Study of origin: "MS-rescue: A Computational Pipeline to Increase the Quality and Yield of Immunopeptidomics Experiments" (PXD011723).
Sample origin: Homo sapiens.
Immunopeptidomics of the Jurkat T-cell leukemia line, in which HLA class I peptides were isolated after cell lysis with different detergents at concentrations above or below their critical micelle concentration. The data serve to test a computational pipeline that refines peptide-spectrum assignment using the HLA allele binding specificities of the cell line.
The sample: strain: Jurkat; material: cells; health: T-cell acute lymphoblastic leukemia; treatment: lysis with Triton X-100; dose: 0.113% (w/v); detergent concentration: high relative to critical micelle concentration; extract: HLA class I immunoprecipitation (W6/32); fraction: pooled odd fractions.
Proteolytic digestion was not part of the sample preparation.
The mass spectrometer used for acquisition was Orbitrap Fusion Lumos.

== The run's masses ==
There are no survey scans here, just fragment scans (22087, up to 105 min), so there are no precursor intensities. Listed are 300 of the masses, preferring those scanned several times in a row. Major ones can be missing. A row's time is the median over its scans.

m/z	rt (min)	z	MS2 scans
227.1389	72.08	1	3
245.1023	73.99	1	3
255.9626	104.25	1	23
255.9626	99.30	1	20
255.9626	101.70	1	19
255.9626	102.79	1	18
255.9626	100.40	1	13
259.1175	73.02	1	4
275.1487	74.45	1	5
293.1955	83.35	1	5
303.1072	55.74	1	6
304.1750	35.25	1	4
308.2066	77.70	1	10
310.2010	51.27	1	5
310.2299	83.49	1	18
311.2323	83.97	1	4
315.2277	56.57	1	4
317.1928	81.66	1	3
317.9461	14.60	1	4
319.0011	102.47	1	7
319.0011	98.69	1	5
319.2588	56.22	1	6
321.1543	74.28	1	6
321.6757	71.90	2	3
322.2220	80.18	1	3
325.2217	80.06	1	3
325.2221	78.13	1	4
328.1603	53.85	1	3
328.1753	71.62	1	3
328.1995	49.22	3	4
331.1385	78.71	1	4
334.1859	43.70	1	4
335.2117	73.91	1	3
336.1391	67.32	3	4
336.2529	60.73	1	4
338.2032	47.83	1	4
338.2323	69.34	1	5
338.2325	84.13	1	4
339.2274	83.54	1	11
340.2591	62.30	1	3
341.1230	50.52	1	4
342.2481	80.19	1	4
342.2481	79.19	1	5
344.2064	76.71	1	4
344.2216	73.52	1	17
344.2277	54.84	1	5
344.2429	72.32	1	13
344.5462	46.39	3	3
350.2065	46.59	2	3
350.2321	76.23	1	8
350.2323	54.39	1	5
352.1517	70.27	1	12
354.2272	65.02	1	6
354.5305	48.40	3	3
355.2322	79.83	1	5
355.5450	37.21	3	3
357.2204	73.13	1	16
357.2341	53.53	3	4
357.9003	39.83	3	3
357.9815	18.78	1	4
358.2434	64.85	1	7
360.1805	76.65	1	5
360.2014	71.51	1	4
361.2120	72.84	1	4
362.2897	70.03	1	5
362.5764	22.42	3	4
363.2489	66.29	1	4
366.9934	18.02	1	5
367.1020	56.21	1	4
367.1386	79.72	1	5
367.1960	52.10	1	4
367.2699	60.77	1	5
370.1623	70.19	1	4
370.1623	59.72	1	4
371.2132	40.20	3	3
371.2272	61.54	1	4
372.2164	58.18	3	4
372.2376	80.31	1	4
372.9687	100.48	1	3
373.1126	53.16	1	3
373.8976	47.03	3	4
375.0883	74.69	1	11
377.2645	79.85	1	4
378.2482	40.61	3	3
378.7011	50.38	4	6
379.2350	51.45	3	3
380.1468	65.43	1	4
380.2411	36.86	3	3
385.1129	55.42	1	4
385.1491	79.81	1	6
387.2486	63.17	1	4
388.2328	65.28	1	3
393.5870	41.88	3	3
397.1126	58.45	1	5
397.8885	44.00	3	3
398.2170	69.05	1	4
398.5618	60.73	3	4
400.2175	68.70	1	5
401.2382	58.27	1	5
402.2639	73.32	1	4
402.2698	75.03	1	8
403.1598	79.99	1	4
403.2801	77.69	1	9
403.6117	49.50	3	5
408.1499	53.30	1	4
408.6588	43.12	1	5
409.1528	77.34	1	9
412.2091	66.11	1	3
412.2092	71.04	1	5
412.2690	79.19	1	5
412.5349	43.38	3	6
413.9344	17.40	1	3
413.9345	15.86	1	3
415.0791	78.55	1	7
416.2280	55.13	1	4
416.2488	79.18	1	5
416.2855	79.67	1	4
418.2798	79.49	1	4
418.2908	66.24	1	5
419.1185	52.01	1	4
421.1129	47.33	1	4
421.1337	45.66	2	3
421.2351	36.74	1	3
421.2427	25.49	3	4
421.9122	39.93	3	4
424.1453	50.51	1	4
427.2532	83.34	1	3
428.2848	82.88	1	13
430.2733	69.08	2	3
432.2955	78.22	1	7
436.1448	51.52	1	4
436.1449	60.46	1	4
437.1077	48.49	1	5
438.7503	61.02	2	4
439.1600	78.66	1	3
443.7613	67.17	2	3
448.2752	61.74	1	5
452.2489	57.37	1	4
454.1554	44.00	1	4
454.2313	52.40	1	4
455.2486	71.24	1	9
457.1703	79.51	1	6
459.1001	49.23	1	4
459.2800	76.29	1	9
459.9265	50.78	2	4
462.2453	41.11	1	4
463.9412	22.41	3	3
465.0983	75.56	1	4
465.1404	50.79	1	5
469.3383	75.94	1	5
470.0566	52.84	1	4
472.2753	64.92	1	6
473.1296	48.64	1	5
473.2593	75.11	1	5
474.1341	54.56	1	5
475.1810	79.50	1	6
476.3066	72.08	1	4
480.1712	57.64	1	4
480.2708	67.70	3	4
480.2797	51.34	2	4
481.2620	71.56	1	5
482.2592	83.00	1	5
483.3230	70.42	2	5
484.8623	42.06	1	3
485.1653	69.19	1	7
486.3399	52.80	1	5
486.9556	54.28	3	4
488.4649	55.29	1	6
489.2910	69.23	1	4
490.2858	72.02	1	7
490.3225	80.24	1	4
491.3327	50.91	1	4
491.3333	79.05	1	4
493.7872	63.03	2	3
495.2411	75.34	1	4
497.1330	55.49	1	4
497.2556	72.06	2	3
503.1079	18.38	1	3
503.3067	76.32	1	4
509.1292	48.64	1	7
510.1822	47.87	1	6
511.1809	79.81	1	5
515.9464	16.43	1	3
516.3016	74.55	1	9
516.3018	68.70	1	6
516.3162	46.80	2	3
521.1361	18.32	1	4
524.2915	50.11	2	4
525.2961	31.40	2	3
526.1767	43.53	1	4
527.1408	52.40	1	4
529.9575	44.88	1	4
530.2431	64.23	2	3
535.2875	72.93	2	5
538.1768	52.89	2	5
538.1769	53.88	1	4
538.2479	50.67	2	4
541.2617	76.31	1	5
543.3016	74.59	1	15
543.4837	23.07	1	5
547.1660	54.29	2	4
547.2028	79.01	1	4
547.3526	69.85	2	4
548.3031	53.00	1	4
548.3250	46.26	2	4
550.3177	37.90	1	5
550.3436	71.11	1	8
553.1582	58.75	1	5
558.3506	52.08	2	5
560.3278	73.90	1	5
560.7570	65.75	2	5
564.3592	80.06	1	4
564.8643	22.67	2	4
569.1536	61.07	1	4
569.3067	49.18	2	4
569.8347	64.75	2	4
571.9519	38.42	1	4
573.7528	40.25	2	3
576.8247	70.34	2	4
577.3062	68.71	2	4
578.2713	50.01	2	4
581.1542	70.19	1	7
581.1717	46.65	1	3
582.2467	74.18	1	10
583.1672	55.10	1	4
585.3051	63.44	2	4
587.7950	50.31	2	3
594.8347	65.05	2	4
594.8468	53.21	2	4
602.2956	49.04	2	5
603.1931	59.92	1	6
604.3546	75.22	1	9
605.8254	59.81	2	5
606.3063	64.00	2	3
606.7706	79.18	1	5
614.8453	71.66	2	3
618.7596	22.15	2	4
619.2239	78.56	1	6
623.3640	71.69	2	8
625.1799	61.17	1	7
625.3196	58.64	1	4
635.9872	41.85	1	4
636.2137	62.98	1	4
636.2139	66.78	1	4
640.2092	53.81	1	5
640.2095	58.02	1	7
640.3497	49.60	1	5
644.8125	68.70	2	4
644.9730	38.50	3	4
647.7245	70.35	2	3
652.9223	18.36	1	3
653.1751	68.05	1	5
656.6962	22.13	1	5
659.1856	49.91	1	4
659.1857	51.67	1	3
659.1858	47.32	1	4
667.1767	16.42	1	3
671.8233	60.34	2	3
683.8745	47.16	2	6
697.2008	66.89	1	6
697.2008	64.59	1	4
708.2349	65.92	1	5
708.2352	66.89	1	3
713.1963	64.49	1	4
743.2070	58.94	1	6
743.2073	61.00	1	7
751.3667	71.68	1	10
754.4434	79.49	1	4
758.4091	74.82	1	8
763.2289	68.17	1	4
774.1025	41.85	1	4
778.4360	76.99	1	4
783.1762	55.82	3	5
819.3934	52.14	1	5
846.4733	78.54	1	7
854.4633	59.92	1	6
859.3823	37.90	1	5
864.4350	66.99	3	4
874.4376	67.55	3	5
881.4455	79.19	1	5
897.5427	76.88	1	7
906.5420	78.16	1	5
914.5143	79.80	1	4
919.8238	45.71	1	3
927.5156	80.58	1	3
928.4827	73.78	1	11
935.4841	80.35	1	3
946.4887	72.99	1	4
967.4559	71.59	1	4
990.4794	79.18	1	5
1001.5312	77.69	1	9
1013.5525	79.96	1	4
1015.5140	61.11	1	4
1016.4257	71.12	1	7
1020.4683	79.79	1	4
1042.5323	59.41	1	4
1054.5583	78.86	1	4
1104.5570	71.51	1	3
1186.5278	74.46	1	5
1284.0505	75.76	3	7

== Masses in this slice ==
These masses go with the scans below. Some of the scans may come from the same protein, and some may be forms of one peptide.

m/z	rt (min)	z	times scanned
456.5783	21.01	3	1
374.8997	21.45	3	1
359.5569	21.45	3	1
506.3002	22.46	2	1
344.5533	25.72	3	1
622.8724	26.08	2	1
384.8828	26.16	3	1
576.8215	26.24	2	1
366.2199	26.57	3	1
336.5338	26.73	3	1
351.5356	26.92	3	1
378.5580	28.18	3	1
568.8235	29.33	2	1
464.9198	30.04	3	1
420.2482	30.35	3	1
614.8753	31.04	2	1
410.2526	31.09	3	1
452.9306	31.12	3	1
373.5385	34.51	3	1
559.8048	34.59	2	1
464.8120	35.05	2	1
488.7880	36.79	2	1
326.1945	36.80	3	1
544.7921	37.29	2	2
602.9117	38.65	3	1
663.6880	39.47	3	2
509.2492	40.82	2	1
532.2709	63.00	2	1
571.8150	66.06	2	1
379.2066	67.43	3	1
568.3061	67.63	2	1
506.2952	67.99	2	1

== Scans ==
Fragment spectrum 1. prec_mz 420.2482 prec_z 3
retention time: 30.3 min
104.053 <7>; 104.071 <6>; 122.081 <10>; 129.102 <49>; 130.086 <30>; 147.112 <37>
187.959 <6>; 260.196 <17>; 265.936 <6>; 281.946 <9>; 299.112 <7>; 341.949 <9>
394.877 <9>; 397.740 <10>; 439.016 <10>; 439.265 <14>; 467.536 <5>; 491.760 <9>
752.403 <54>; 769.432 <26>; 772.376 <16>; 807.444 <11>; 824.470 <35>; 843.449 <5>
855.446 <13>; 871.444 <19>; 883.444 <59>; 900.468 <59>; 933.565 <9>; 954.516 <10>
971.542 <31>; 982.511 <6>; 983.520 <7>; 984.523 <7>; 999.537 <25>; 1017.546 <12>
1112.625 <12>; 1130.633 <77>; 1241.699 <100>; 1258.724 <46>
Assignment: KLRQENMVLK
Estimated probability: 0.99
Protein: Sterol regulatory element-binding protein 2 (SREBF2, Q12772)
Labelled peaks: 104.053 [M immonium] | 129.102 [y1-H2O] | 130.086 [y1-NH3] | 147.112 [y1] | 260.196 [y2] | 491.760 [b8-NH3++] | 752.403 [b6-NH3] | 769.432 [b6] | 883.444 [b7-NH3] | 900.468 [b7] | 971.542 [a8] | 982.511 [b8-NH3] | 983.520 [b8-NH3 isotope] | 984.523 [b8-NH3 2nd isotope] | 999.537 [b8] | 1017.546 [y8] | 1112.625 [b9] | 1130.633 [y9] | 1258.724 [precursor]

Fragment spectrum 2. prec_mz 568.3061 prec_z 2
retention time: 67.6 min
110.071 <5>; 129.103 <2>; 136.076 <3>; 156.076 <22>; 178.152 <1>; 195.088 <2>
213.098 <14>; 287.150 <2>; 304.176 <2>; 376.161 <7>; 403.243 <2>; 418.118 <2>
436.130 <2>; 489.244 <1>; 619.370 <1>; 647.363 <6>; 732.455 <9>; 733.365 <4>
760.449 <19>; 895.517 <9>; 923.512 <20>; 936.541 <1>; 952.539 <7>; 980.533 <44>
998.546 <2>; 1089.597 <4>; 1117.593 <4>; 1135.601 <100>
Assignment: FRVPFIYGH
Estimated probability: 0.99
Protein: Very-long-chain enoyl-CoA reductase (TECR, Q9NZ01)
Labelled peaks: 110.071 [H immonium] | 136.076 [Y immonium] | 156.076 [y1] | 195.088 [y2-H2O] | 213.098 [y2] | 287.150 [b2-NH3] | 304.176 [b2] | 376.161 [y3] | 403.243 [b3] | 489.244 [y4] | 619.370 [a5] | 647.363 [b5] | 732.455 [a6] | 733.365 [y6] | 760.449 [b6] | 895.517 [a7] | 923.512 [b7] | 952.539 [a8] | 980.533 [b8] | 1135.601 [precursor]

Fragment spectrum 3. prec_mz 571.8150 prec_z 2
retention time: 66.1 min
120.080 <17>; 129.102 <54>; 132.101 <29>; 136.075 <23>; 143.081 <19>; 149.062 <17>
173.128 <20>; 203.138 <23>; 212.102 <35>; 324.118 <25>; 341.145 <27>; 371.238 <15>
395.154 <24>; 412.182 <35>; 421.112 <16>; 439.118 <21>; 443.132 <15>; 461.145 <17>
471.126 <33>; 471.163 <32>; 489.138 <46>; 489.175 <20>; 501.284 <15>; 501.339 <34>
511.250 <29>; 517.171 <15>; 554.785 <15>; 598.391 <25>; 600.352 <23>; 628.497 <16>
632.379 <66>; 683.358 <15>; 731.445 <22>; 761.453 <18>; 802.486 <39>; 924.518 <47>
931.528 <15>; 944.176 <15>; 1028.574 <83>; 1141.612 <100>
Assignment: NPEAVMGKIAL
Estimated probability: 0.99
Protein: ER degradation-enhancing alpha-mannosidase-like protein 3 (EDEM3, Q9BZQ6)
Labelled peaks: 132.101 [y1] | 203.138 [y2] | 212.102 [b2] | 324.118 [b3-NH3] | 341.145 [b3] | 395.154 [b4-NH3] | 412.182 [b4] | 501.339 [y5] | 511.250 [b5] | 632.379 [y6] | 731.445 [y7] | 802.486 [y8] | 931.528 [y9] | 1028.574 [y10]

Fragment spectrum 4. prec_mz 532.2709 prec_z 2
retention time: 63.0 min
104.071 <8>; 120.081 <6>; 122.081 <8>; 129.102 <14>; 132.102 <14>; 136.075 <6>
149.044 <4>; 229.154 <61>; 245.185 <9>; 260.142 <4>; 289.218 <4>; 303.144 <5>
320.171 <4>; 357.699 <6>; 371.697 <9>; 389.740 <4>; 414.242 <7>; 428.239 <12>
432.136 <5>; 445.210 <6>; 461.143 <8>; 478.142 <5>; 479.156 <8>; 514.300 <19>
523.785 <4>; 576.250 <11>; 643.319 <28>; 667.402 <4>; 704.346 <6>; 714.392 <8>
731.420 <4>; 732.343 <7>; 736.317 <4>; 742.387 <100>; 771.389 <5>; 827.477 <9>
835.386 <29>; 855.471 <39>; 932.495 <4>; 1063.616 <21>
Assignment: MKM(ox)PTMVPL
Estimated probability: 0.55
Could also be: MKMPTM(ox)VPL, probability 0.40
Too few site-determining ions to place the modification firmly.
Protein: Myc-associated zinc finger protein (MAZ, P56270)
Labelled peaks, taking the likeliest candidate: 132.102 [y1] | 229.154 [y2] | 260.142 [b2] | 303.144 [b5++] | 736.317 [b6] | 771.389 [b7-CH4SO] | 835.386 [b7] | 932.495 [y8]

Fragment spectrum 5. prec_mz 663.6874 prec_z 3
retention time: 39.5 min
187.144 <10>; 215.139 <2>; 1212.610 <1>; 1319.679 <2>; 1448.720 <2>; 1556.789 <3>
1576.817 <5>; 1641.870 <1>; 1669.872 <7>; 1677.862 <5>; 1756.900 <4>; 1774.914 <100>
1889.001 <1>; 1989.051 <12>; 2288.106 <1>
Assignment: TLPTKETIEQEKRSEIS
Estimated probability: 0.90
Protein: Thymosin beta-10 (TMSB10, P63313)
Labelled peaks: 187.144 [a2] | 215.139 [b2] | 1319.679 [y11] | 1448.720 [y12] | 1576.817 [y13] | 1641.870 [b14] | 1677.862 [y14] | 1756.900 [y15-H2O] | 1774.914 [y15] | 1989.051 [precursor]

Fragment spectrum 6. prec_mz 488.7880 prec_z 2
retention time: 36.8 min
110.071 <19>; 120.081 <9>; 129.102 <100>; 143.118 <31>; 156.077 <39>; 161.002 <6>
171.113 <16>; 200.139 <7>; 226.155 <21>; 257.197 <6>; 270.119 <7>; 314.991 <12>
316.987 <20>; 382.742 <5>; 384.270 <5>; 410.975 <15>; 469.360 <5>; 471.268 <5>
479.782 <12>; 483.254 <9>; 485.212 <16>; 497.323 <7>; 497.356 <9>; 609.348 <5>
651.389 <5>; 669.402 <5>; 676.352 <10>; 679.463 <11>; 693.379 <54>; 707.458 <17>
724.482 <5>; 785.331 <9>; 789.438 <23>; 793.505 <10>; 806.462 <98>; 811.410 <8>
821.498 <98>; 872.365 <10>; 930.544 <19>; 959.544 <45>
Assignment: GLLGRPINH
Estimated probability: 0.99
Protein: DET1 homolog (DET1, Q7L5Y6)
Labelled peaks: 110.071 [H immonium] | 143.118 [a2] | 156.077 [y1] | 171.113 [b2] | 270.119 [y2] | 479.782 [precursor-H2O++] | 497.323 [b5] | 676.352 [y6-NH3] | 679.463 [a7] | 693.379 [y6] | 707.458 [b7] | 789.438 [y7-NH3] | 793.505 [a8] | 806.462 [y7] | 821.498 [b8]

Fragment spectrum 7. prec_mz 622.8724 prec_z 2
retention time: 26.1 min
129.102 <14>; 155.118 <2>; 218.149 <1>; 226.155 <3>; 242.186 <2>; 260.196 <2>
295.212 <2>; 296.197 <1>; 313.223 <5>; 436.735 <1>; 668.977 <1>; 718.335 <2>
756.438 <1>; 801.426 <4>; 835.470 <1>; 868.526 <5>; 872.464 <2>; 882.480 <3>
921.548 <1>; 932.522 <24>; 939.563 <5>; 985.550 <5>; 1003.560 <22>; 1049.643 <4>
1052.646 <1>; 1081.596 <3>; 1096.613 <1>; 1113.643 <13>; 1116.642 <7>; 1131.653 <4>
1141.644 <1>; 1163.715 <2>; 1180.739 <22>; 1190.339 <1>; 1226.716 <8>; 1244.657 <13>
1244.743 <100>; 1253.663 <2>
Assignment: KLAPAM(ox)KTQKL
Estimated probability: 0.99
Protein: Protein PRR14L (PRR14L, Q5THK1)
Labelled peaks: 242.186 [b2] | 260.196 [y2] | 295.212 [b3-H2O] | 296.197 [b3-NH3] | 313.223 [b3] | 756.438 [b7] | 835.470 [y7] | 868.526 [y8-CH4SO] | 921.548 [b9-CH4SO] | 932.522 [y8] | 939.563 [y9-CH4SO] | 985.550 [b9] | 1003.560 [y9] | 1049.643 [b10-CH4SO] | 1052.646 [y10-CH4SO] | 1096.613 [b10-NH3] | 1113.643 [b10] | 1116.642 [y10] | 1244.743 [precursor]

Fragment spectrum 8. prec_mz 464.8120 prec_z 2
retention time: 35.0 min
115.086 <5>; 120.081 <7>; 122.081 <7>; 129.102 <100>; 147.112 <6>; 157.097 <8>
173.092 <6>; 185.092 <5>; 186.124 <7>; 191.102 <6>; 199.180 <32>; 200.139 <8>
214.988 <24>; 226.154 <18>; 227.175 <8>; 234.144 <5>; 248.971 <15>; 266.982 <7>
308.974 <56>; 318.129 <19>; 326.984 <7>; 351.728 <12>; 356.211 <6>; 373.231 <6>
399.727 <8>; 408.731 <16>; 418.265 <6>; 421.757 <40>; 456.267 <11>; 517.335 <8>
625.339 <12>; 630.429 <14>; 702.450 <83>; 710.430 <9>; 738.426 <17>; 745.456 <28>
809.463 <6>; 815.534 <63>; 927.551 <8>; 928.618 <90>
Assignment: LLGKVIASK
Estimated probability: 0.99
Protein: Dedicator of cytokinesis protein 2 (DOCK2, Q92608)
Labelled peaks: 129.102 [y1-H2O] | 147.112 [y1] | 199.180 [a2] | 227.175 [b2] | 234.144 [y2] | 351.728 [y7++] | 418.265 [y4] | 517.335 [y5] | 702.450 [y7] | 815.534 [y8] | 928.618 [precursor]

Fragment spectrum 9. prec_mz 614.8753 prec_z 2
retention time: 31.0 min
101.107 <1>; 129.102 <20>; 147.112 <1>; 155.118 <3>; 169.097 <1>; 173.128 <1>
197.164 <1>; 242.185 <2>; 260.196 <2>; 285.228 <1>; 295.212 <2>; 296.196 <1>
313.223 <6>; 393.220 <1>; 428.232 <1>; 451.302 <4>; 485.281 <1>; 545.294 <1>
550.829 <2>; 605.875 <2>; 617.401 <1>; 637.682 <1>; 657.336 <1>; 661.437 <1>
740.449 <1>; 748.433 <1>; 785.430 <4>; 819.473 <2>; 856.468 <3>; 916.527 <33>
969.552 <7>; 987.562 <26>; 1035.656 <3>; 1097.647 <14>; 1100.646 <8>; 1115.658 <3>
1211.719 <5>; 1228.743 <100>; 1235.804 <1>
Compared with scan 7, the neutral mass is about 15.99 Da lighter. The peaks in common include that scan's b2, b3 and y2. Shifted by that mass: scan 7's b7 to 740.449, b9 to 969.552, b10 to 1097.647, y7 to 819.473, y8 to 916.527.
Assignment: KLAPAMKTQKL
Estimated probability: 0.99
Protein: Protein PRR14L (PRR14L, Q5THK1)
Labelled peaks: 101.107 [a1] | 169.097 [internal-AP] | 242.185 [b2] | 260.196 [y2] | 285.228 [a3] | 295.212 [b3-H2O] | 296.196 [b3-NH3] | 313.223 [b3] | 428.232 [internal-PAMK] | 485.281 [b9++] | 550.829 [y10++] | 605.875 [precursor-H2O++] | 617.401 [y5] | 657.336 [internal-PAMKTQ] | 740.449 [b7] | 748.433 [y6] | 819.473 [y7] | 916.527 [y8] | 969.552 [b9] | 987.562 [y9] | 1097.647 [b10] | 1100.646 [y10] | 1228.743 [precursor]

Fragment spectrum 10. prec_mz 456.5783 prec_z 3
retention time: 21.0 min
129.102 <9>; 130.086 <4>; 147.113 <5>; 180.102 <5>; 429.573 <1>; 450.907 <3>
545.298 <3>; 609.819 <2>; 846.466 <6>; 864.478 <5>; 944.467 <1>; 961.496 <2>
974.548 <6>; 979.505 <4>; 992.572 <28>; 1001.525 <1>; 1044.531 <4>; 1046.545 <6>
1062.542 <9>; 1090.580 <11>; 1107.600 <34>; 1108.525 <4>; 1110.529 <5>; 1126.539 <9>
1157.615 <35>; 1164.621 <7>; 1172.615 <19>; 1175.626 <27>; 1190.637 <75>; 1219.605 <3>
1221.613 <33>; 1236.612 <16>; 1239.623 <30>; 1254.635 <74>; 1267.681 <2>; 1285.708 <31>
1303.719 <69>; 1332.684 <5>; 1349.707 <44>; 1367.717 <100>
Assignment: IM(ox)DGNRRYAKK
Estimated probability: 0.90
Protein: Dehydrodolichyl diphosphate synthase complex subunit DHDDS (DHDDS, Q86SQ9)
Labelled peaks: 129.102 [y1-H2O] | 130.086 [y1-NH3] | 147.113 [y1] | 450.907 [precursor-NH3+++] | 545.298 [y9-H2O++] | 992.572 [y8] | 1090.580 [y9-NH3] | 1107.600 [y9] | 1157.615 [b10-CH4SO] | 1190.637 [y10-CH4SO] | 1221.613 [b10] | 1254.635 [y10] | 1367.717 [precursor]

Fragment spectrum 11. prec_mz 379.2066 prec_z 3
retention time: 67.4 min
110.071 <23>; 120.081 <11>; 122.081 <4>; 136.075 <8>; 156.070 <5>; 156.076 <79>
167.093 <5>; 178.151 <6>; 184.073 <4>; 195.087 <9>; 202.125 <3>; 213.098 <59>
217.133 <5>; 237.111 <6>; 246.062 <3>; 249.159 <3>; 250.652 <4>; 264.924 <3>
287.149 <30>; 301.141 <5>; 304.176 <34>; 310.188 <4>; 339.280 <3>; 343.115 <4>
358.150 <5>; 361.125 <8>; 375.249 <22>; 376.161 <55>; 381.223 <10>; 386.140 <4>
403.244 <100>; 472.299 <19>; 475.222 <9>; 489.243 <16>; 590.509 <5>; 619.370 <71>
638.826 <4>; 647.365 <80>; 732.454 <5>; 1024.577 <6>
The same neutral mass as scan 2, in a different charge state and at about the same time. The peaks in common include that scan's b2, b3, b5, y1, y2, y3 and y4.
Assignment: FRVPFIYGH
Estimated probability: 0.99
Protein: Very-long-chain enoyl-CoA reductase (TECR, Q9NZ01)
Labelled peaks: 110.071 [H immonium] | 120.081 [F immonium] | 136.075 [Y immonium] | 156.076 [y1] | 195.087 [y2-H2O] | 202.125 [b3++] | 213.098 [y2] | 250.652 [b4++] | 287.149 [b2-NH3] | 304.176 [b2] | 358.150 [y3-H2O] | 375.249 [a3] | 376.161 [y3] | 403.244 [b3] | 489.243 [y4] | 619.370 [a5] | 647.365 [b5]

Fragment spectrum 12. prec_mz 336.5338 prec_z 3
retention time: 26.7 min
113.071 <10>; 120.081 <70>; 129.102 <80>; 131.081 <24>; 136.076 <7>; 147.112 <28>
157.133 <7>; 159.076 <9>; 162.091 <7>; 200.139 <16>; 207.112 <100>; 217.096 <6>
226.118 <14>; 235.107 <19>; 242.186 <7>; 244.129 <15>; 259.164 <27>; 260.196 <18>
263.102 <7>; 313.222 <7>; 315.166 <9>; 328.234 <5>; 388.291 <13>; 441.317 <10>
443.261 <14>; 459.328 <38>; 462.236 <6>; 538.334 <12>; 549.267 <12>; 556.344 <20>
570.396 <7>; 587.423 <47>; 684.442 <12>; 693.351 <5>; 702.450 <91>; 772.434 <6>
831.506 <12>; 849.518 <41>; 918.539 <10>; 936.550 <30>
Assignment: ASFDKAKLK
Estimated probability: 0.99
Protein: Thymosin beta-10 (TMSB10, P63313)
Labelled peaks: 120.081 [F immonium] | 129.102 [y1-H2O] | 131.081 [a2] | 147.112 [y1] | 159.076 [b2] | 200.139 [internal-KA] | 207.112 [internal-SF-CO] | 217.096 [internal-SF-H2O] | 235.107 [internal-SF] | 242.186 [y2-H2O] | 244.129 [internal-DK] | 260.196 [y2] | 263.102 [internal-FD] | 313.222 [internal-AKL] | 315.166 [internal-DKA] | 328.234 [internal-KAK] | 388.291 [y3] | 441.317 [y4-H2O] | 443.261 [internal-DKAK] | 459.328 [y4] | 462.236 [internal-FDKA] | 549.267 [b5] | 570.396 [y5-NH3] | 587.423 [y5] | 684.442 [y6-H2O] | 702.450 [y6] | 831.506 [y7-H2O] | 849.518 [y7] | 918.539 [y8-H2O] | 936.550 [y8]

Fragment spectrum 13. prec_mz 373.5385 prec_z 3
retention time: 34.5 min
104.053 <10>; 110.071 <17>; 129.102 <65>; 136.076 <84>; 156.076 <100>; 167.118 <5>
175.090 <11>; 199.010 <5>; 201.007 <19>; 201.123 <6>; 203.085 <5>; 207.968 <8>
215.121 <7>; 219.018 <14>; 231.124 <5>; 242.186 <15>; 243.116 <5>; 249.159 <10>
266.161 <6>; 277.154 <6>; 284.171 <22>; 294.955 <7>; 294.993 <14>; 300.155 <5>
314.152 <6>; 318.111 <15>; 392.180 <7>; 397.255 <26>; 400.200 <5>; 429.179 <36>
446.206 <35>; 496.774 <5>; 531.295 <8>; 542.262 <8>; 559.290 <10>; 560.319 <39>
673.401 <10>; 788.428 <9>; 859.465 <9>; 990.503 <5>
Assignment: KMADIYLKH
Estimated probability: 0.99
Protein: Tetratricopeptide repeat protein 21B (TTC21B, Q7Z4L5)
Labelled peaks: 104.053 [M immonium] | 110.071 [H immonium] | 136.076 [Y immonium] | 156.076 [y1] | 175.090 [internal-MA-CO] | 203.085 [internal-MA] | 242.186 [internal-LK] | 243.116 [b2-NH3] | 249.159 [internal-IY-CO] | 266.161 [y2-H2O] | 277.154 [internal-IY] | 284.171 [y2] | 300.155 [internal-ADI] | 314.152 [b3-NH3] | 318.111 [internal-MAD] | 392.180 [internal-DIY] | 397.255 [y3] | 429.179 [b4-NH3] | 446.206 [b4] | 531.295 [a5] | 542.262 [b5-NH3] | 559.290 [b5] | 560.319 [y4] | 673.401 [y5] | 788.428 [y6] | 859.465 [y7] | 990.503 [y8]

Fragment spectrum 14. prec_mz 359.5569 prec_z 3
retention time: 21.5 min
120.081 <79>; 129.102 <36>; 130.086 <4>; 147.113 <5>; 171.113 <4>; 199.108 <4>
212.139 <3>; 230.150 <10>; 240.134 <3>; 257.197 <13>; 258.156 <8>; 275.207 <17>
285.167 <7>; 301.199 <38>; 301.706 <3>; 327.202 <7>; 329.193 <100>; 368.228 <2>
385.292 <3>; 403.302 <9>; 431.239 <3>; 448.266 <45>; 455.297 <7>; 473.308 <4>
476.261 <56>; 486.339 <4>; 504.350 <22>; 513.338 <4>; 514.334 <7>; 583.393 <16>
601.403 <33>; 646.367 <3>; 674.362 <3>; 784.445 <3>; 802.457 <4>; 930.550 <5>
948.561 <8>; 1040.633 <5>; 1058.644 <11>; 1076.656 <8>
Assignment: RTAFPTKKK
Estimated probability: 0.99
Protein: Deoxyribonuclease TATDN1 (TATDN1, Q6P1N9)
Labelled peaks: 120.081 [F immonium] | 129.102 [y1-H2O] | 130.086 [y1-NH3] | 147.113 [y1] | 171.113 [internal-PT-CO] | 199.108 [internal-PT] | 212.139 [internal-TK-H2O] | 230.150 [internal-TK] | 257.197 [y2-H2O] | 258.156 [b2] | 275.207 [y2] | 301.199 [a3] | 327.202 [internal-PTK] | 329.193 [b3] | 385.292 [y3-H2O] | 403.302 [y3] | 448.266 [a4] | 455.297 [internal-PTKK] | 476.261 [b4] | 486.339 [y4-H2O] | 504.350 [y4] | 583.393 [y5-H2O] | 601.403 [y5] | 646.367 [a6] | 674.362 [b6] | 784.445 [b7-H2O] | 802.457 [b7] | 930.550 [b8] | 1076.656 [precursor]

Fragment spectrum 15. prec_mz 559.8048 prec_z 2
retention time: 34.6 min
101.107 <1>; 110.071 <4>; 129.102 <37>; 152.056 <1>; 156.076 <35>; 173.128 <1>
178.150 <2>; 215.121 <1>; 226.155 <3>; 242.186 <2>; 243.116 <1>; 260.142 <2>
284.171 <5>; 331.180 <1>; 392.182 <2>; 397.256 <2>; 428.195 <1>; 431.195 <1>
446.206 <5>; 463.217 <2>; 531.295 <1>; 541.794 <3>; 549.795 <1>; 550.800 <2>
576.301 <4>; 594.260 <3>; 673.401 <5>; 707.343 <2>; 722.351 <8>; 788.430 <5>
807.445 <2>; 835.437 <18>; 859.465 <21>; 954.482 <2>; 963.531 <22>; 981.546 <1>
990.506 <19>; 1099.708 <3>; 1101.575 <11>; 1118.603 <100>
Same neutral mass as scan 13, at another charge and at about the same time. The peaks in common include that scan's b4, y1, y2, y3, y5, y6, y7 and y8.
Assignment: KMADIYLKH
Estimated probability: 0.99
Protein: Tetratricopeptide repeat protein 21B (TTC21B, Q7Z4L5)
Labelled peaks: 101.107 [a1] | 110.071 [H immonium] | 156.076 [y1] | 242.186 [internal-LK] | 243.116 [b2-NH3] | 260.142 [b2] | 284.171 [y2] | 331.180 [b3] | 392.182 [internal-DIY] | 397.256 [y3] | 428.195 [b4-H2O] | 431.195 [internal-MADI] | 446.206 [b4] | 463.217 [internal-ADIY] | 550.800 [precursor-H2O++] | 673.401 [y5] | 722.351 [b6] | 788.430 [y6] | 807.445 [a7] | 835.437 [b7] | 859.465 [y7] | 963.531 [b8] | 990.506 [y8] | 1118.603 [precursor]

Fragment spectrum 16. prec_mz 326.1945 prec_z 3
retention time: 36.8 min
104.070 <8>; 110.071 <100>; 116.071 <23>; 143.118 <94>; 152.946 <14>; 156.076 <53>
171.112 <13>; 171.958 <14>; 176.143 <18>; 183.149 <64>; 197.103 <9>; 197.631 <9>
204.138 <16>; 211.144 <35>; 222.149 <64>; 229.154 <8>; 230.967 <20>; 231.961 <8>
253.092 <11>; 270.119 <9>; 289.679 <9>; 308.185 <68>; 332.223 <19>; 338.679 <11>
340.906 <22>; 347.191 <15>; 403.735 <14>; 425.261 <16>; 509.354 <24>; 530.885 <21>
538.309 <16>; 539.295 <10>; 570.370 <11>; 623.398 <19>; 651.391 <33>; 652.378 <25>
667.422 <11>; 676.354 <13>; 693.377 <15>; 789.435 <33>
The same neutral mass as scan 6, in a different charge state and at about the same time. Recurring here: scan 6's b2, y1, y2 and y6.
Assignment: GLLGRPINH
Estimated probability: 0.95
Protein: DET1 homolog (DET1, Q7L5Y6)
Labelled peaks: 110.071 [H immonium] | 143.118 [a2] | 156.076 [y1] | 171.112 [b2] | 253.092 [y2-NH3] | 270.119 [y2] | 338.679 [y6-NH3++] | 347.191 [y6++] | 403.735 [y7++] | 676.354 [y6-NH3] | 693.377 [y6] | 789.435 [y7-NH3]

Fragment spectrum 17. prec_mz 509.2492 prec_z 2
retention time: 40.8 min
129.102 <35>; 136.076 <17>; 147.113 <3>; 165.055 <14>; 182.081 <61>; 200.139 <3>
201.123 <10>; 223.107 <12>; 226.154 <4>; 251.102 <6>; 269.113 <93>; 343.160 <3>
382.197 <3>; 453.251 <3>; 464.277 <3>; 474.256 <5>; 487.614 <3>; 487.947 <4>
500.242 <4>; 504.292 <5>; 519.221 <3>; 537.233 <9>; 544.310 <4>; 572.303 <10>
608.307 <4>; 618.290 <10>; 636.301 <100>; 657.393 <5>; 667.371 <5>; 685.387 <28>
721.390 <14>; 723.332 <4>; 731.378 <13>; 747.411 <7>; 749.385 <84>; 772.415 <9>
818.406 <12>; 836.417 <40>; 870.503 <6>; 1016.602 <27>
Assignment: KM(ox)SSSVISY
Estimated probability: 0.99
Protein: Protein zwilch homolog (ZWILCH, Q9H900)
Labelled peaks: 136.076 [Y immonium] | 182.081 [y1] | 201.123 [internal-IS] | 251.102 [y2-H2O] | 269.113 [y2] | 382.197 [y3] | 500.242 [precursor-H2O++] | 519.221 [b5-H2O] | 537.233 [b5] | 572.303 [b6-CH4SO] | 608.307 [a6] | 618.290 [b6-H2O] | 636.301 [b6] | 685.387 [b7-CH4SO] | 721.390 [a7] | 731.378 [b7-H2O] | 749.385 [b7] | 772.415 [b8-CH4SO] | 818.406 [b8-H2O] | 836.417 [b8]

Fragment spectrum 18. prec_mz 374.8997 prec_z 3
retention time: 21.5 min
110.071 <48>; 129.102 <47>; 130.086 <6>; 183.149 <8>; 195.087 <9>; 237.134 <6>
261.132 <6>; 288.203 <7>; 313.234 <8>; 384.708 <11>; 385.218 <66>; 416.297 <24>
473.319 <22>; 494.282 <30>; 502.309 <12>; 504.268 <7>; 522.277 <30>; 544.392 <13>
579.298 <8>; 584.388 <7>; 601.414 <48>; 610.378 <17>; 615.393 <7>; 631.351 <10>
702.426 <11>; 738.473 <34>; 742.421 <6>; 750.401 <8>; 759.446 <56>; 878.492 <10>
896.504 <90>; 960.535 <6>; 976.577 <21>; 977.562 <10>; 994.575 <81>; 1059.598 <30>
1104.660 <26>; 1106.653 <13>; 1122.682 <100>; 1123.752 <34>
Assignment: RLDHGKLRK
Estimated probability: 0.99
Protein: Histone-lysine N-methyltransferase SETMAR (SETMAR, Q53H47)
Labelled peaks: 110.071 [H immonium] | 129.102 [y1-H2O] | 130.086 [y1-NH3] | 385.218 [b3] | 416.297 [y3] | 494.282 [a4] | 504.268 [b4-H2O] | 522.277 [b4] | 544.392 [y4] | 579.298 [b5] | 584.388 [y5-NH3] | 601.414 [y5] | 738.473 [y6] | 976.577 [b8] | 1122.682 [precursor]
Apparently also in the isolation window: KVHGSLARAGK [z=3] - 502.309 [y5] | 615.393 [y6] | 702.426 [y7] | 759.446 [y8] | 896.504 [y9] | 977.562 [b10]

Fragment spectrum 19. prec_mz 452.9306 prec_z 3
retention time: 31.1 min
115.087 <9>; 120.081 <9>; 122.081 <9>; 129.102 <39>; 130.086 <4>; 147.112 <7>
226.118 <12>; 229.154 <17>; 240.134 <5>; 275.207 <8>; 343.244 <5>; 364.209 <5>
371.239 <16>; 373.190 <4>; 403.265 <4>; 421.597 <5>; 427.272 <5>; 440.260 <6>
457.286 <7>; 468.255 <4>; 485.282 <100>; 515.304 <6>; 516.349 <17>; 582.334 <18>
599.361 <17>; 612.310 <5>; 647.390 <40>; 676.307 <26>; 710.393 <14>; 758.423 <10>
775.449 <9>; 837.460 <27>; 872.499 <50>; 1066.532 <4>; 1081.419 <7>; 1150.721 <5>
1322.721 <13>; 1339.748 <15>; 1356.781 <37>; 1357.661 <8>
Assignment: RTLNPQMLQKK
Estimated probability: 0.99
Protein: Protein SDA1 homolog (SDAD1, Q9NVU7)
Labelled peaks: 129.102 [y1-H2O] | 130.086 [y1-NH3] | 147.112 [y1] | 226.118 [internal-PQ] | 275.207 [y2] | 343.244 [a3] | 371.239 [b3] | 373.190 [internal-QML] | 403.265 [y3] | 457.286 [a4] | 468.255 [b4-NH3] | 485.282 [b4] | 516.349 [y4] | 582.334 [b5] | 647.390 [y5] | 710.393 [b6] | 758.423 [y6-NH3] | 775.449 [y6] | 872.499 [y7] | 1356.781 [precursor]

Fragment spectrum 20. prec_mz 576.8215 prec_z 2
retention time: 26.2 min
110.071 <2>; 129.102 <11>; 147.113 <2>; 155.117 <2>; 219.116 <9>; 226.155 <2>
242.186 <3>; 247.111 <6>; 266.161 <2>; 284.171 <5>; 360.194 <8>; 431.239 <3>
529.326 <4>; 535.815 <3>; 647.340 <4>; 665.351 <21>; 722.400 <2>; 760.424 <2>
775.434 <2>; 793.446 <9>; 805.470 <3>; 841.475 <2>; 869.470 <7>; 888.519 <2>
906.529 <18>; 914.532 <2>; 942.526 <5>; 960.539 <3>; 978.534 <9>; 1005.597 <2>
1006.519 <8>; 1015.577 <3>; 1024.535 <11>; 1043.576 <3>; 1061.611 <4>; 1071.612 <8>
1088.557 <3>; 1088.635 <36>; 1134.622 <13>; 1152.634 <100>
Assignment: M(ox)VLKPHFHK
Estimated probability: 0.99
Protein: Large ribosomal subunit protein eL13 (RPL13, P26373)
Labelled peaks: 110.071 [H immonium] | 129.102 [y1-H2O] | 147.113 [y1] | 219.116 [a2] | 247.111 [b2] | 266.161 [y2-H2O] | 284.171 [y2] | 360.194 [b3] | 431.239 [y3] | 665.351 [y5] | 722.400 [b6] | 793.446 [y6] | 805.470 [b7-CH4SO] | 841.475 [a7] | 869.470 [b7] | 906.529 [y7] | 942.526 [b8-CH4SO] | 978.534 [a8] | 1005.597 [y8] | 1006.519 [b8] | 1152.634 [precursor]

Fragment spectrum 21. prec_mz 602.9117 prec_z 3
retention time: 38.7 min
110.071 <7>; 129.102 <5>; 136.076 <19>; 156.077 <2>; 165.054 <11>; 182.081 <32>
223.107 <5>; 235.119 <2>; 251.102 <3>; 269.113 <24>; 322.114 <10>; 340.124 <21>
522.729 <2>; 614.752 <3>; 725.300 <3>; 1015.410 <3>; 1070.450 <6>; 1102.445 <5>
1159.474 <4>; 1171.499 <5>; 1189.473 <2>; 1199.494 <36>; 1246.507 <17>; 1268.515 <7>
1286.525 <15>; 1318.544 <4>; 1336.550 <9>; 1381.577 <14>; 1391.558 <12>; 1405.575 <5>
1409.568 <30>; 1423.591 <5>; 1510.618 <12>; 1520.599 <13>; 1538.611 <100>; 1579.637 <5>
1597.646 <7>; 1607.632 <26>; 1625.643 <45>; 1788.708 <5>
Assignment: SDHPSGGSYRDSYESY
Estimated probability: 0.90
Protein: RNA-binding motif protein, X chromosome (RBMX, P38159) (or a close relative)
Labelled peaks: 110.071 [H immonium] | 136.076 [Y immonium] | 182.081 [y1] | 235.119 [internal-HP] | 251.102 [y2-H2O] | 269.113 [y2] | 322.114 [b3-H2O] | 340.124 [b3] | 522.729 [b10++] | 614.752 [b12-H2O++] | 725.300 [y13-H2O++] | 1159.474 [b11] | 1246.507 [b12] | 1381.577 [a13] | 1391.558 [b13-H2O] | 1409.568 [b13] | 1510.618 [a14] | 1520.599 [b14-H2O] | 1538.611 [b14] | 1597.646 [a15] | 1607.632 [b15-H2O] | 1625.643 [b15]

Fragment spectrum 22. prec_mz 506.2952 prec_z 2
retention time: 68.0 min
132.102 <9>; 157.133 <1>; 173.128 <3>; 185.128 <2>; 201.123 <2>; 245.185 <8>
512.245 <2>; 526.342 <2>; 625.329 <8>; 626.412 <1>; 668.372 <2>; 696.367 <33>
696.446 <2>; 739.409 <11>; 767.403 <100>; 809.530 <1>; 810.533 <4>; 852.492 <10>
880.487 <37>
Assignment: RPEEIAALL
Estimated probability: 0.99
Protein: Superkiller complex protein 2 (SKIC2, Q15477)
Labelled peaks: 132.102 [y1] | 157.133 [internal-IA-CO] | 185.128 [internal-IA] | 245.185 [y2] | 512.245 [b4] | 625.329 [b5] | 668.372 [a6] | 696.367 [b6] | 739.409 [a7] | 767.403 [b7] | 852.492 [a8] | 880.487 [b8]

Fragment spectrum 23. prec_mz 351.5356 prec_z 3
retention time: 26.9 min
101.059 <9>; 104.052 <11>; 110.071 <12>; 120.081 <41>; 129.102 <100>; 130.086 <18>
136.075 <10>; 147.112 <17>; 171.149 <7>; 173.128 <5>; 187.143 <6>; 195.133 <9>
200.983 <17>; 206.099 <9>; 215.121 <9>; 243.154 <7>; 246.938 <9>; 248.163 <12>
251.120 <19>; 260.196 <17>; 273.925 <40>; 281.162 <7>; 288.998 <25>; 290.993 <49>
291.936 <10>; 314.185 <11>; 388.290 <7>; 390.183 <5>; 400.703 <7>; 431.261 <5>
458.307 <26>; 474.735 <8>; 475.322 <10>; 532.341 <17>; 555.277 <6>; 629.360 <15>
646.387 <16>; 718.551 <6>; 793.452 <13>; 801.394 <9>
Assignment: KMFNGSKLK
Estimated probability: 0.99
Protein: E3 ubiquitin-protein transferase RMND5A (RMND5A, Q9H871)
Labelled peaks: 104.052 [M immonium] | 120.081 [F immonium] | 129.102 [y1-H2O] | 130.086 [y1-NH3] | 147.112 [y1] | 260.196 [y2] | 388.290 [y3] | 390.183 [b3-NH3] | 475.322 [y4] | 532.341 [y5] | 629.360 [y6-NH3] | 646.387 [y6] | 793.452 [y7]

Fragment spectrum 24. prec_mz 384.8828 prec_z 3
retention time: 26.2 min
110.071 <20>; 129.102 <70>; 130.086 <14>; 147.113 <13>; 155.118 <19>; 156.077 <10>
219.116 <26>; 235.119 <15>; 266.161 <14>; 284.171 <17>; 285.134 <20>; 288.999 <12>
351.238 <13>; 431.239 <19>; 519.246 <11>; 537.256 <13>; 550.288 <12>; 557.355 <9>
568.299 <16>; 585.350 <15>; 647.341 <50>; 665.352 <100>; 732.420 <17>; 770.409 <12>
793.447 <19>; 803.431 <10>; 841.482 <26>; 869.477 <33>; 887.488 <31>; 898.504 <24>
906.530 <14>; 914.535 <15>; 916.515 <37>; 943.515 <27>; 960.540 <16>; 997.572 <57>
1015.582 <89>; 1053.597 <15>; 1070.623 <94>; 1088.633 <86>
Same neutral mass as scan 20, in a different charge state and at about the same time. Shared peaks include scan 20's b7, y1, y2, y3, y5, y6 and y7.
Assignment: M(ox)VLKPHFHK
Estimated probability: 0.99
Protein: Large ribosomal subunit protein eL13 (RPL13, P26373)
Labelled peaks: 110.071 [H immonium] | 129.102 [y1-H2O] | 130.086 [y1-NH3] | 147.113 [y1] | 219.116 [a2] | 266.161 [y2-H2O] | 284.171 [y2] | 431.239 [y3] | 519.246 [internal-PHFH] | 550.288 [y4-H2O] | 568.299 [y4] | 665.352 [y5] | 793.447 [y6] | 869.477 [b7] | 906.530 [y7]

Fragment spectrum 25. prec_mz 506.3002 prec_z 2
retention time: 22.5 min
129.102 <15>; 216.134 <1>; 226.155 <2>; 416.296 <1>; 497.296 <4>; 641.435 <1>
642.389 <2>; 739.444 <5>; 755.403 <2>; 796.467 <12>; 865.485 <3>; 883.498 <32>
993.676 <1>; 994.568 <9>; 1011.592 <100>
Assignment: KSGPPELRK
Estimated probability: 0.95
Protein: Chromosome alignment-maintaining phosphoprotein 1 (CHAMP1, Q96JM3)
Labelled peaks: 129.102 [y1-H2O] | 216.134 [b2] | 416.296 [y3] | 497.296 [precursor-H2O++] | 642.389 [y5] | 739.444 [y6] | 796.467 [y7] | 865.485 [b8] | 883.498 [y8] | 1011.592 [precursor]

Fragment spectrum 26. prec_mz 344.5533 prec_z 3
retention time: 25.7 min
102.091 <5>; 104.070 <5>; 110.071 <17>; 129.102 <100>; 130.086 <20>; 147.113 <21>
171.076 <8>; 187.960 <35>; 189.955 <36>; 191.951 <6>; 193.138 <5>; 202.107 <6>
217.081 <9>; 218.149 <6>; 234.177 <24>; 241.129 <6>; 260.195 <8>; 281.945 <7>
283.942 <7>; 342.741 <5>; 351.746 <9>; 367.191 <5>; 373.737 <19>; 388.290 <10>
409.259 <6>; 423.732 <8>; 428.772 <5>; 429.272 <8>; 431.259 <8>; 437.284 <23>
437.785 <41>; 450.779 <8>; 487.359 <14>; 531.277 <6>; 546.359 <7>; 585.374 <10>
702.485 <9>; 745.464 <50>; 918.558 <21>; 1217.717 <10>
Assignment: ITDSKVKLK
Estimated probability: 0.99
Protein: E3 ubiquitin-protein ligase ARIH1 (ARIH1, Q9Y4X5)
Labelled peaks: 129.102 [y1-H2O] | 130.086 [y1-NH3] | 147.113 [y1] | 260.195 [y2] | 342.741 [y6-H2O++] | 351.746 [y6++] | 388.290 [y3] | 409.259 [y7++] | 450.779 [y8-H2O++] | 487.359 [y4] | 702.485 [y6] | 918.558 [y8]

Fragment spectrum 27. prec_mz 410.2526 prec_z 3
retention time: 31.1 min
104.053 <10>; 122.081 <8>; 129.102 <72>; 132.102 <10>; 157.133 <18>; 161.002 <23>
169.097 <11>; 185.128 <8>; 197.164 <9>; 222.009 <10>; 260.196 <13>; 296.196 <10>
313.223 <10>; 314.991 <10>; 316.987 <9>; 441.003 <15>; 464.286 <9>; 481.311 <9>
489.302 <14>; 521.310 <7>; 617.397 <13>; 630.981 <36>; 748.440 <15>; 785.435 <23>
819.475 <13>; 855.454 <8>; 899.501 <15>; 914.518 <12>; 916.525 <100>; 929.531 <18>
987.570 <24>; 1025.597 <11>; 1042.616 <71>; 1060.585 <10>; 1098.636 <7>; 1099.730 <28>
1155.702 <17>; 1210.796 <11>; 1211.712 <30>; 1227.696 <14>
Same neutral mass as scan 9, at another charge and at about the same time. Recurring here: scan 9's b3, y2, y5, y6, y7, y8 and y9.
Assignment: KLAPAMKTQKL
Estimated probability: 0.99
Protein: Protein PRR14L (PRR14L, Q5THK1)
Labelled peaks: 104.053 [M immonium] | 132.102 [y1] | 260.196 [y2] | 296.196 [b3-NH3] | 313.223 [b3] | 464.286 [b5-NH3] | 481.311 [b5] | 489.302 [y4] | 617.397 [y5] | 748.440 [y6] | 819.475 [y7] | 899.501 [y8-NH3] | 916.525 [y8] | 987.570 [y9]

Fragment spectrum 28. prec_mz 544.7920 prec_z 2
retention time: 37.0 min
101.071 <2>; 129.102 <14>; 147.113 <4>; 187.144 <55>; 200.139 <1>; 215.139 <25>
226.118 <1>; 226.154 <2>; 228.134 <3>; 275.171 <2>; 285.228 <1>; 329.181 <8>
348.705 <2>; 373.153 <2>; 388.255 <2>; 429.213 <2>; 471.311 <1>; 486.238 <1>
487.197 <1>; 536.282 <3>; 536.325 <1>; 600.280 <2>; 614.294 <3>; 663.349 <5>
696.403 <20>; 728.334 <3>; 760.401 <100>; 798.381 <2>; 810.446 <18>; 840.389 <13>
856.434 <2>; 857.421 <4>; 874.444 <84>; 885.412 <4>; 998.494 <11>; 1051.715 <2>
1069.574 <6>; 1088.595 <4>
Assignment: TLNPQM(ox)LQK
Estimated probability: 0.99
Protein: Protein SDA1 homolog (SDAD1, Q9NVU7)
Labelled peaks: 101.071 [Q immonium] | 129.102 [y1-H2O] | 147.113 [y1] | 187.144 [a2] | 200.139 [internal-LN-CO] | 215.139 [b2] | 226.118 [internal-PQ] | 228.134 [internal-LN] | 275.171 [y2] | 329.181 [b3] | 373.153 [internal-PQM(ox)] | 388.255 [y3] | 429.213 [y7-NH3++] | 486.238 [internal-PQM(ox)L] | 487.197 [internal-NPQM(ox)] | 536.282 [precursor-NH3++] | 614.294 [internal-PQM(ox)LQ] | 663.349 [y5] | 696.403 [y6-CH4SO] | 760.401 [y6] | 810.446 [y7-CH4SO] | 857.421 [y7-NH3] | 874.444 [y7]

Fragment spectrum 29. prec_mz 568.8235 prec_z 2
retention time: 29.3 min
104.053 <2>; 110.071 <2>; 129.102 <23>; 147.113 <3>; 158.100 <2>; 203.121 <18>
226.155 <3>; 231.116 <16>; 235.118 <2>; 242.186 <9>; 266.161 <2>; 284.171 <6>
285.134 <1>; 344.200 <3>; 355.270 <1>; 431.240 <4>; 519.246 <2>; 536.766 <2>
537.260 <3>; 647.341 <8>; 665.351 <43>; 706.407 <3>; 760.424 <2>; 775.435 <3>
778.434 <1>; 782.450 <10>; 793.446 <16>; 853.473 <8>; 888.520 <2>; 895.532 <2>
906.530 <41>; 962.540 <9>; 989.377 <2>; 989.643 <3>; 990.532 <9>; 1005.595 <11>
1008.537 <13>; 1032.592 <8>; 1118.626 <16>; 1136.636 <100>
Against scan 24, the neutral mass is about 15.99 Da lighter. Recurring here: that scan's y1, y2, y3, y5, y6 and y7. Shifted by that mass: that scan's b7 to 853.473.
Assignment: MVLKPHFHK
Estimated probability: 0.99
Protein: Large ribosomal subunit protein eL13 (RPL13, P26373)
Labelled peaks: 104.053 [M immonium] | 110.071 [H immonium] | 129.102 [y1-H2O] | 147.113 [y1] | 203.121 [a2] | 226.155 [internal-KP] | 231.116 [b2] | 235.118 [internal-PH] | 242.186 [internal-LK] | 266.161 [y2-H2O] | 284.171 [y2] | 285.134 [internal-HF] | 344.200 [b3] | 431.240 [y3] | 519.246 [internal-PHFH] | 665.351 [y5] | 706.407 [b6] | 793.446 [y6] | 853.473 [b7] | 906.530 [y7] | 962.540 [a8] | 990.532 [b8] | 1005.595 [y8] | 1136.636 [precursor]

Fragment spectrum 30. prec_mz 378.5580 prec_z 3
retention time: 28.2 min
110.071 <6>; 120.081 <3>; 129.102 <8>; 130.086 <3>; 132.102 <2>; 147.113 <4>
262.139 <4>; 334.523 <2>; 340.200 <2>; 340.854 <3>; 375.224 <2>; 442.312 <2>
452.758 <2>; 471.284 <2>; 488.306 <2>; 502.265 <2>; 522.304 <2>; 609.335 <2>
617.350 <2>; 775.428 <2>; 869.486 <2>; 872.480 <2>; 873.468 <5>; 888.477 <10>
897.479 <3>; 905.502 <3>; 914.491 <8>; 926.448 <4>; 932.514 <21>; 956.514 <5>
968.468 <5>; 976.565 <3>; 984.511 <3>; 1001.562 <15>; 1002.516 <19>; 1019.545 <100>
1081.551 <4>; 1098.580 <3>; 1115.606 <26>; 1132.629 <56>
Assignment: KLM(ox)KEILDK
Estimated probability: 0.90
Protein: Heat shock protein HSP 90-beta (HSP90AB1, P08238) (or a close relative)
Labelled peaks: 129.102 [y1-H2O] | 130.086 [y1-NH3] | 147.113 [y1] | 262.139 [y2] | 375.224 [y3] | 471.284 [y4-NH3] | 488.306 [y4] | 617.350 [y5]

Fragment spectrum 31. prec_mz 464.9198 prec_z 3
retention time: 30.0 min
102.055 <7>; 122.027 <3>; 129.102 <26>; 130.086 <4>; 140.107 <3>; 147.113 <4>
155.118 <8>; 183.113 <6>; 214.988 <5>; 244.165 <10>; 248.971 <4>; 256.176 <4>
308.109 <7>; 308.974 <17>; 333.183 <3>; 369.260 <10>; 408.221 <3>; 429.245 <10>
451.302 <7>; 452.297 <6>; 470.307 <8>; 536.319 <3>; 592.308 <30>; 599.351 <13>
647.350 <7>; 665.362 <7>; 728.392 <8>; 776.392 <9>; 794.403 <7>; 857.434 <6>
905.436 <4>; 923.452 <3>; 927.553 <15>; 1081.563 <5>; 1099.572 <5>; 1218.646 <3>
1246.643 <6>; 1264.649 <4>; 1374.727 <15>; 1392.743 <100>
Assignment: RVITEEEKNFK
Estimated probability: 0.99
Protein: Large ribosomal subunit protein eL13 (RPL13, P26373)
Labelled peaks: 102.055 [E immonium] | 129.102 [y1-H2O] | 130.086 [y1-NH3] | 147.113 [y1] | 256.176 [b2] | 333.183 [y5++] | 369.260 [b3] | 408.221 [y3] | 452.297 [b4-H2O] | 470.307 [b4] | 536.319 [y4] | 599.351 [b5] | 647.350 [y5-H2O] | 665.362 [y5] | 728.392 [b6] | 776.392 [y6-H2O] | 794.403 [y6] | 857.434 [b7] | 905.436 [y7-H2O] | 923.452 [y7] | 1081.563 [b9-H2O] | 1099.572 [b9] | 1218.646 [a10] | 1246.643 [b10] | 1392.743 [precursor]

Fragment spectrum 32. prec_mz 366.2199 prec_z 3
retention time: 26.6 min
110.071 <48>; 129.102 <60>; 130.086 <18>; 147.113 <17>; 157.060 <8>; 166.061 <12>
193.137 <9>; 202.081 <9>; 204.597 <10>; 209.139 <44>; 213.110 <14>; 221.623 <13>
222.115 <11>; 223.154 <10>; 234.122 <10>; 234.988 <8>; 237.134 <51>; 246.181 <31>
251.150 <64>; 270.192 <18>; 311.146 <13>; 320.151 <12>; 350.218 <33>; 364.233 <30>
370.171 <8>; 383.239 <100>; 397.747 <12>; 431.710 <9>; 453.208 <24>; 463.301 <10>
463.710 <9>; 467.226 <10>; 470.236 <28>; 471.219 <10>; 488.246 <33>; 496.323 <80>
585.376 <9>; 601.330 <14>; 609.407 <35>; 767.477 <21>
Assignment: KSNGTIIHVK
Estimated probability: 0.99
Protein: T-cell-specific surface glycoprotein CD28 (CD28, P10747)
Labelled peaks: 110.071 [H immonium] | 129.102 [y1-H2O] | 130.086 [y1-NH3] | 147.113 [y1] | 202.081 [internal-SN] | 209.139 [internal-HV-CO] | 223.154 [internal-IH-CO] | 237.134 [internal-HV] | 246.181 [y2] | 251.150 [internal-IH] | 350.218 [internal-IHV] | 364.233 [internal-IIH] | 370.171 [b4-NH3] | 383.239 [y3] | 463.301 [internal-IIHV] | 470.236 [b5-H2O] | 471.219 [b5-NH3] | 488.246 [b5] | 496.323 [y4] | 601.330 [b6] | 609.407 [y5] | 767.477 [y7]

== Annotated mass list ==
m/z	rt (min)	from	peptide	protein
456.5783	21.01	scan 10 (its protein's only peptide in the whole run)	IM(ox)DGNRRYAKK	DHDDS (rests on one peptide)
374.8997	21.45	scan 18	RLDHGKLRK	SETMAR
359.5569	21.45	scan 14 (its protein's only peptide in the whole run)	RTAFPTKKK	TATDN1 (rests on one peptide)
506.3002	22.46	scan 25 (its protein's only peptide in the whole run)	KSGPPELRK	CHAMP1 (rests on one peptide)
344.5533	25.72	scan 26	ITDSKVKLK	ARIH1
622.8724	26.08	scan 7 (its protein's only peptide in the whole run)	KLAPAM(ox)KTQKL	PRR14L (rests on one peptide)
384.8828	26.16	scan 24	M(ox)VLKPHFHK	RPL13
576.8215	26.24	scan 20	M(ox)VLKPHFHK	RPL13
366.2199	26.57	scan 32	KSNGTIIHVK	CD28
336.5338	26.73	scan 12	ASFDKAKLK	TMSB10
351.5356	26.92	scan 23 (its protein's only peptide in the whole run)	KMFNGSKLK	RMND5A (rests on one peptide)
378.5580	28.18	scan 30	KLM(ox)KEILDK	HSP90AB1 (or a close relative)
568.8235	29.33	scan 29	MVLKPHFHK	RPL13
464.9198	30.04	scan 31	RVITEEEKNFK	RPL13
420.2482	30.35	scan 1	KLRQENMVLK	SREBF2
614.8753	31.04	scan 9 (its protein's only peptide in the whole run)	KLAPAMKTQKL	PRR14L (rests on one peptide)
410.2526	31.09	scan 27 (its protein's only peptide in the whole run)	KLAPAMKTQKL	PRR14L (rests on one peptide)
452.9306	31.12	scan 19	RTLNPQMLQKK	SDAD1
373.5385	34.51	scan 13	KMADIYLKH	TTC21B
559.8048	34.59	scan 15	KMADIYLKH	TTC21B
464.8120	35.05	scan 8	LLGKVIASK	DOCK2
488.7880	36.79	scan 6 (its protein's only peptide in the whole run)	GLLGRPINH	DET1 (rests on one peptide)
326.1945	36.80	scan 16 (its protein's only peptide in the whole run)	GLLGRPINH	DET1 (rests on one peptide)
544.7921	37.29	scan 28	TLNPQM(ox)LQK	SDAD1
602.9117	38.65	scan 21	SDHPSGGSYRDSYESY	RBMX (or a close relative)
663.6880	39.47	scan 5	TLPTKETIEQEKRSEIS	TMSB10
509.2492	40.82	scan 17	KM(ox)SSSVISY	ZWILCH
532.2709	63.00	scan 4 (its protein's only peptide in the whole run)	MKM(ox)PTMVPL (site uncertain)	MAZ (rests on one peptide)
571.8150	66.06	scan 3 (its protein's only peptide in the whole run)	NPEAVMGKIAL	EDEM3 (rests on one peptide)
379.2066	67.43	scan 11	FRVPFIYGH	TECR
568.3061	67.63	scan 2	FRVPFIYGH	TECR
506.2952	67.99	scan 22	RPEEIAALL	SKIC2

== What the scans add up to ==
- Scans 5 and 12: 2 peptides of Thymosin beta-10 (TMSB10, P63313). These scans cover residues 11-19 and 28-44 of its 44 residues.
- Scans 19 and 28: 2 peptides of Protein SDA1 homolog (SDAD1, Q9NVU7). These scans cover residues 440-450 of its 687 residues.
- Scans 20, 24, 29 and 31: 2 peptides of Large ribosomal subunit protein eL13 (RPL13, P26373). These scans cover residues 8-16 and 167-177 of its 211 residues.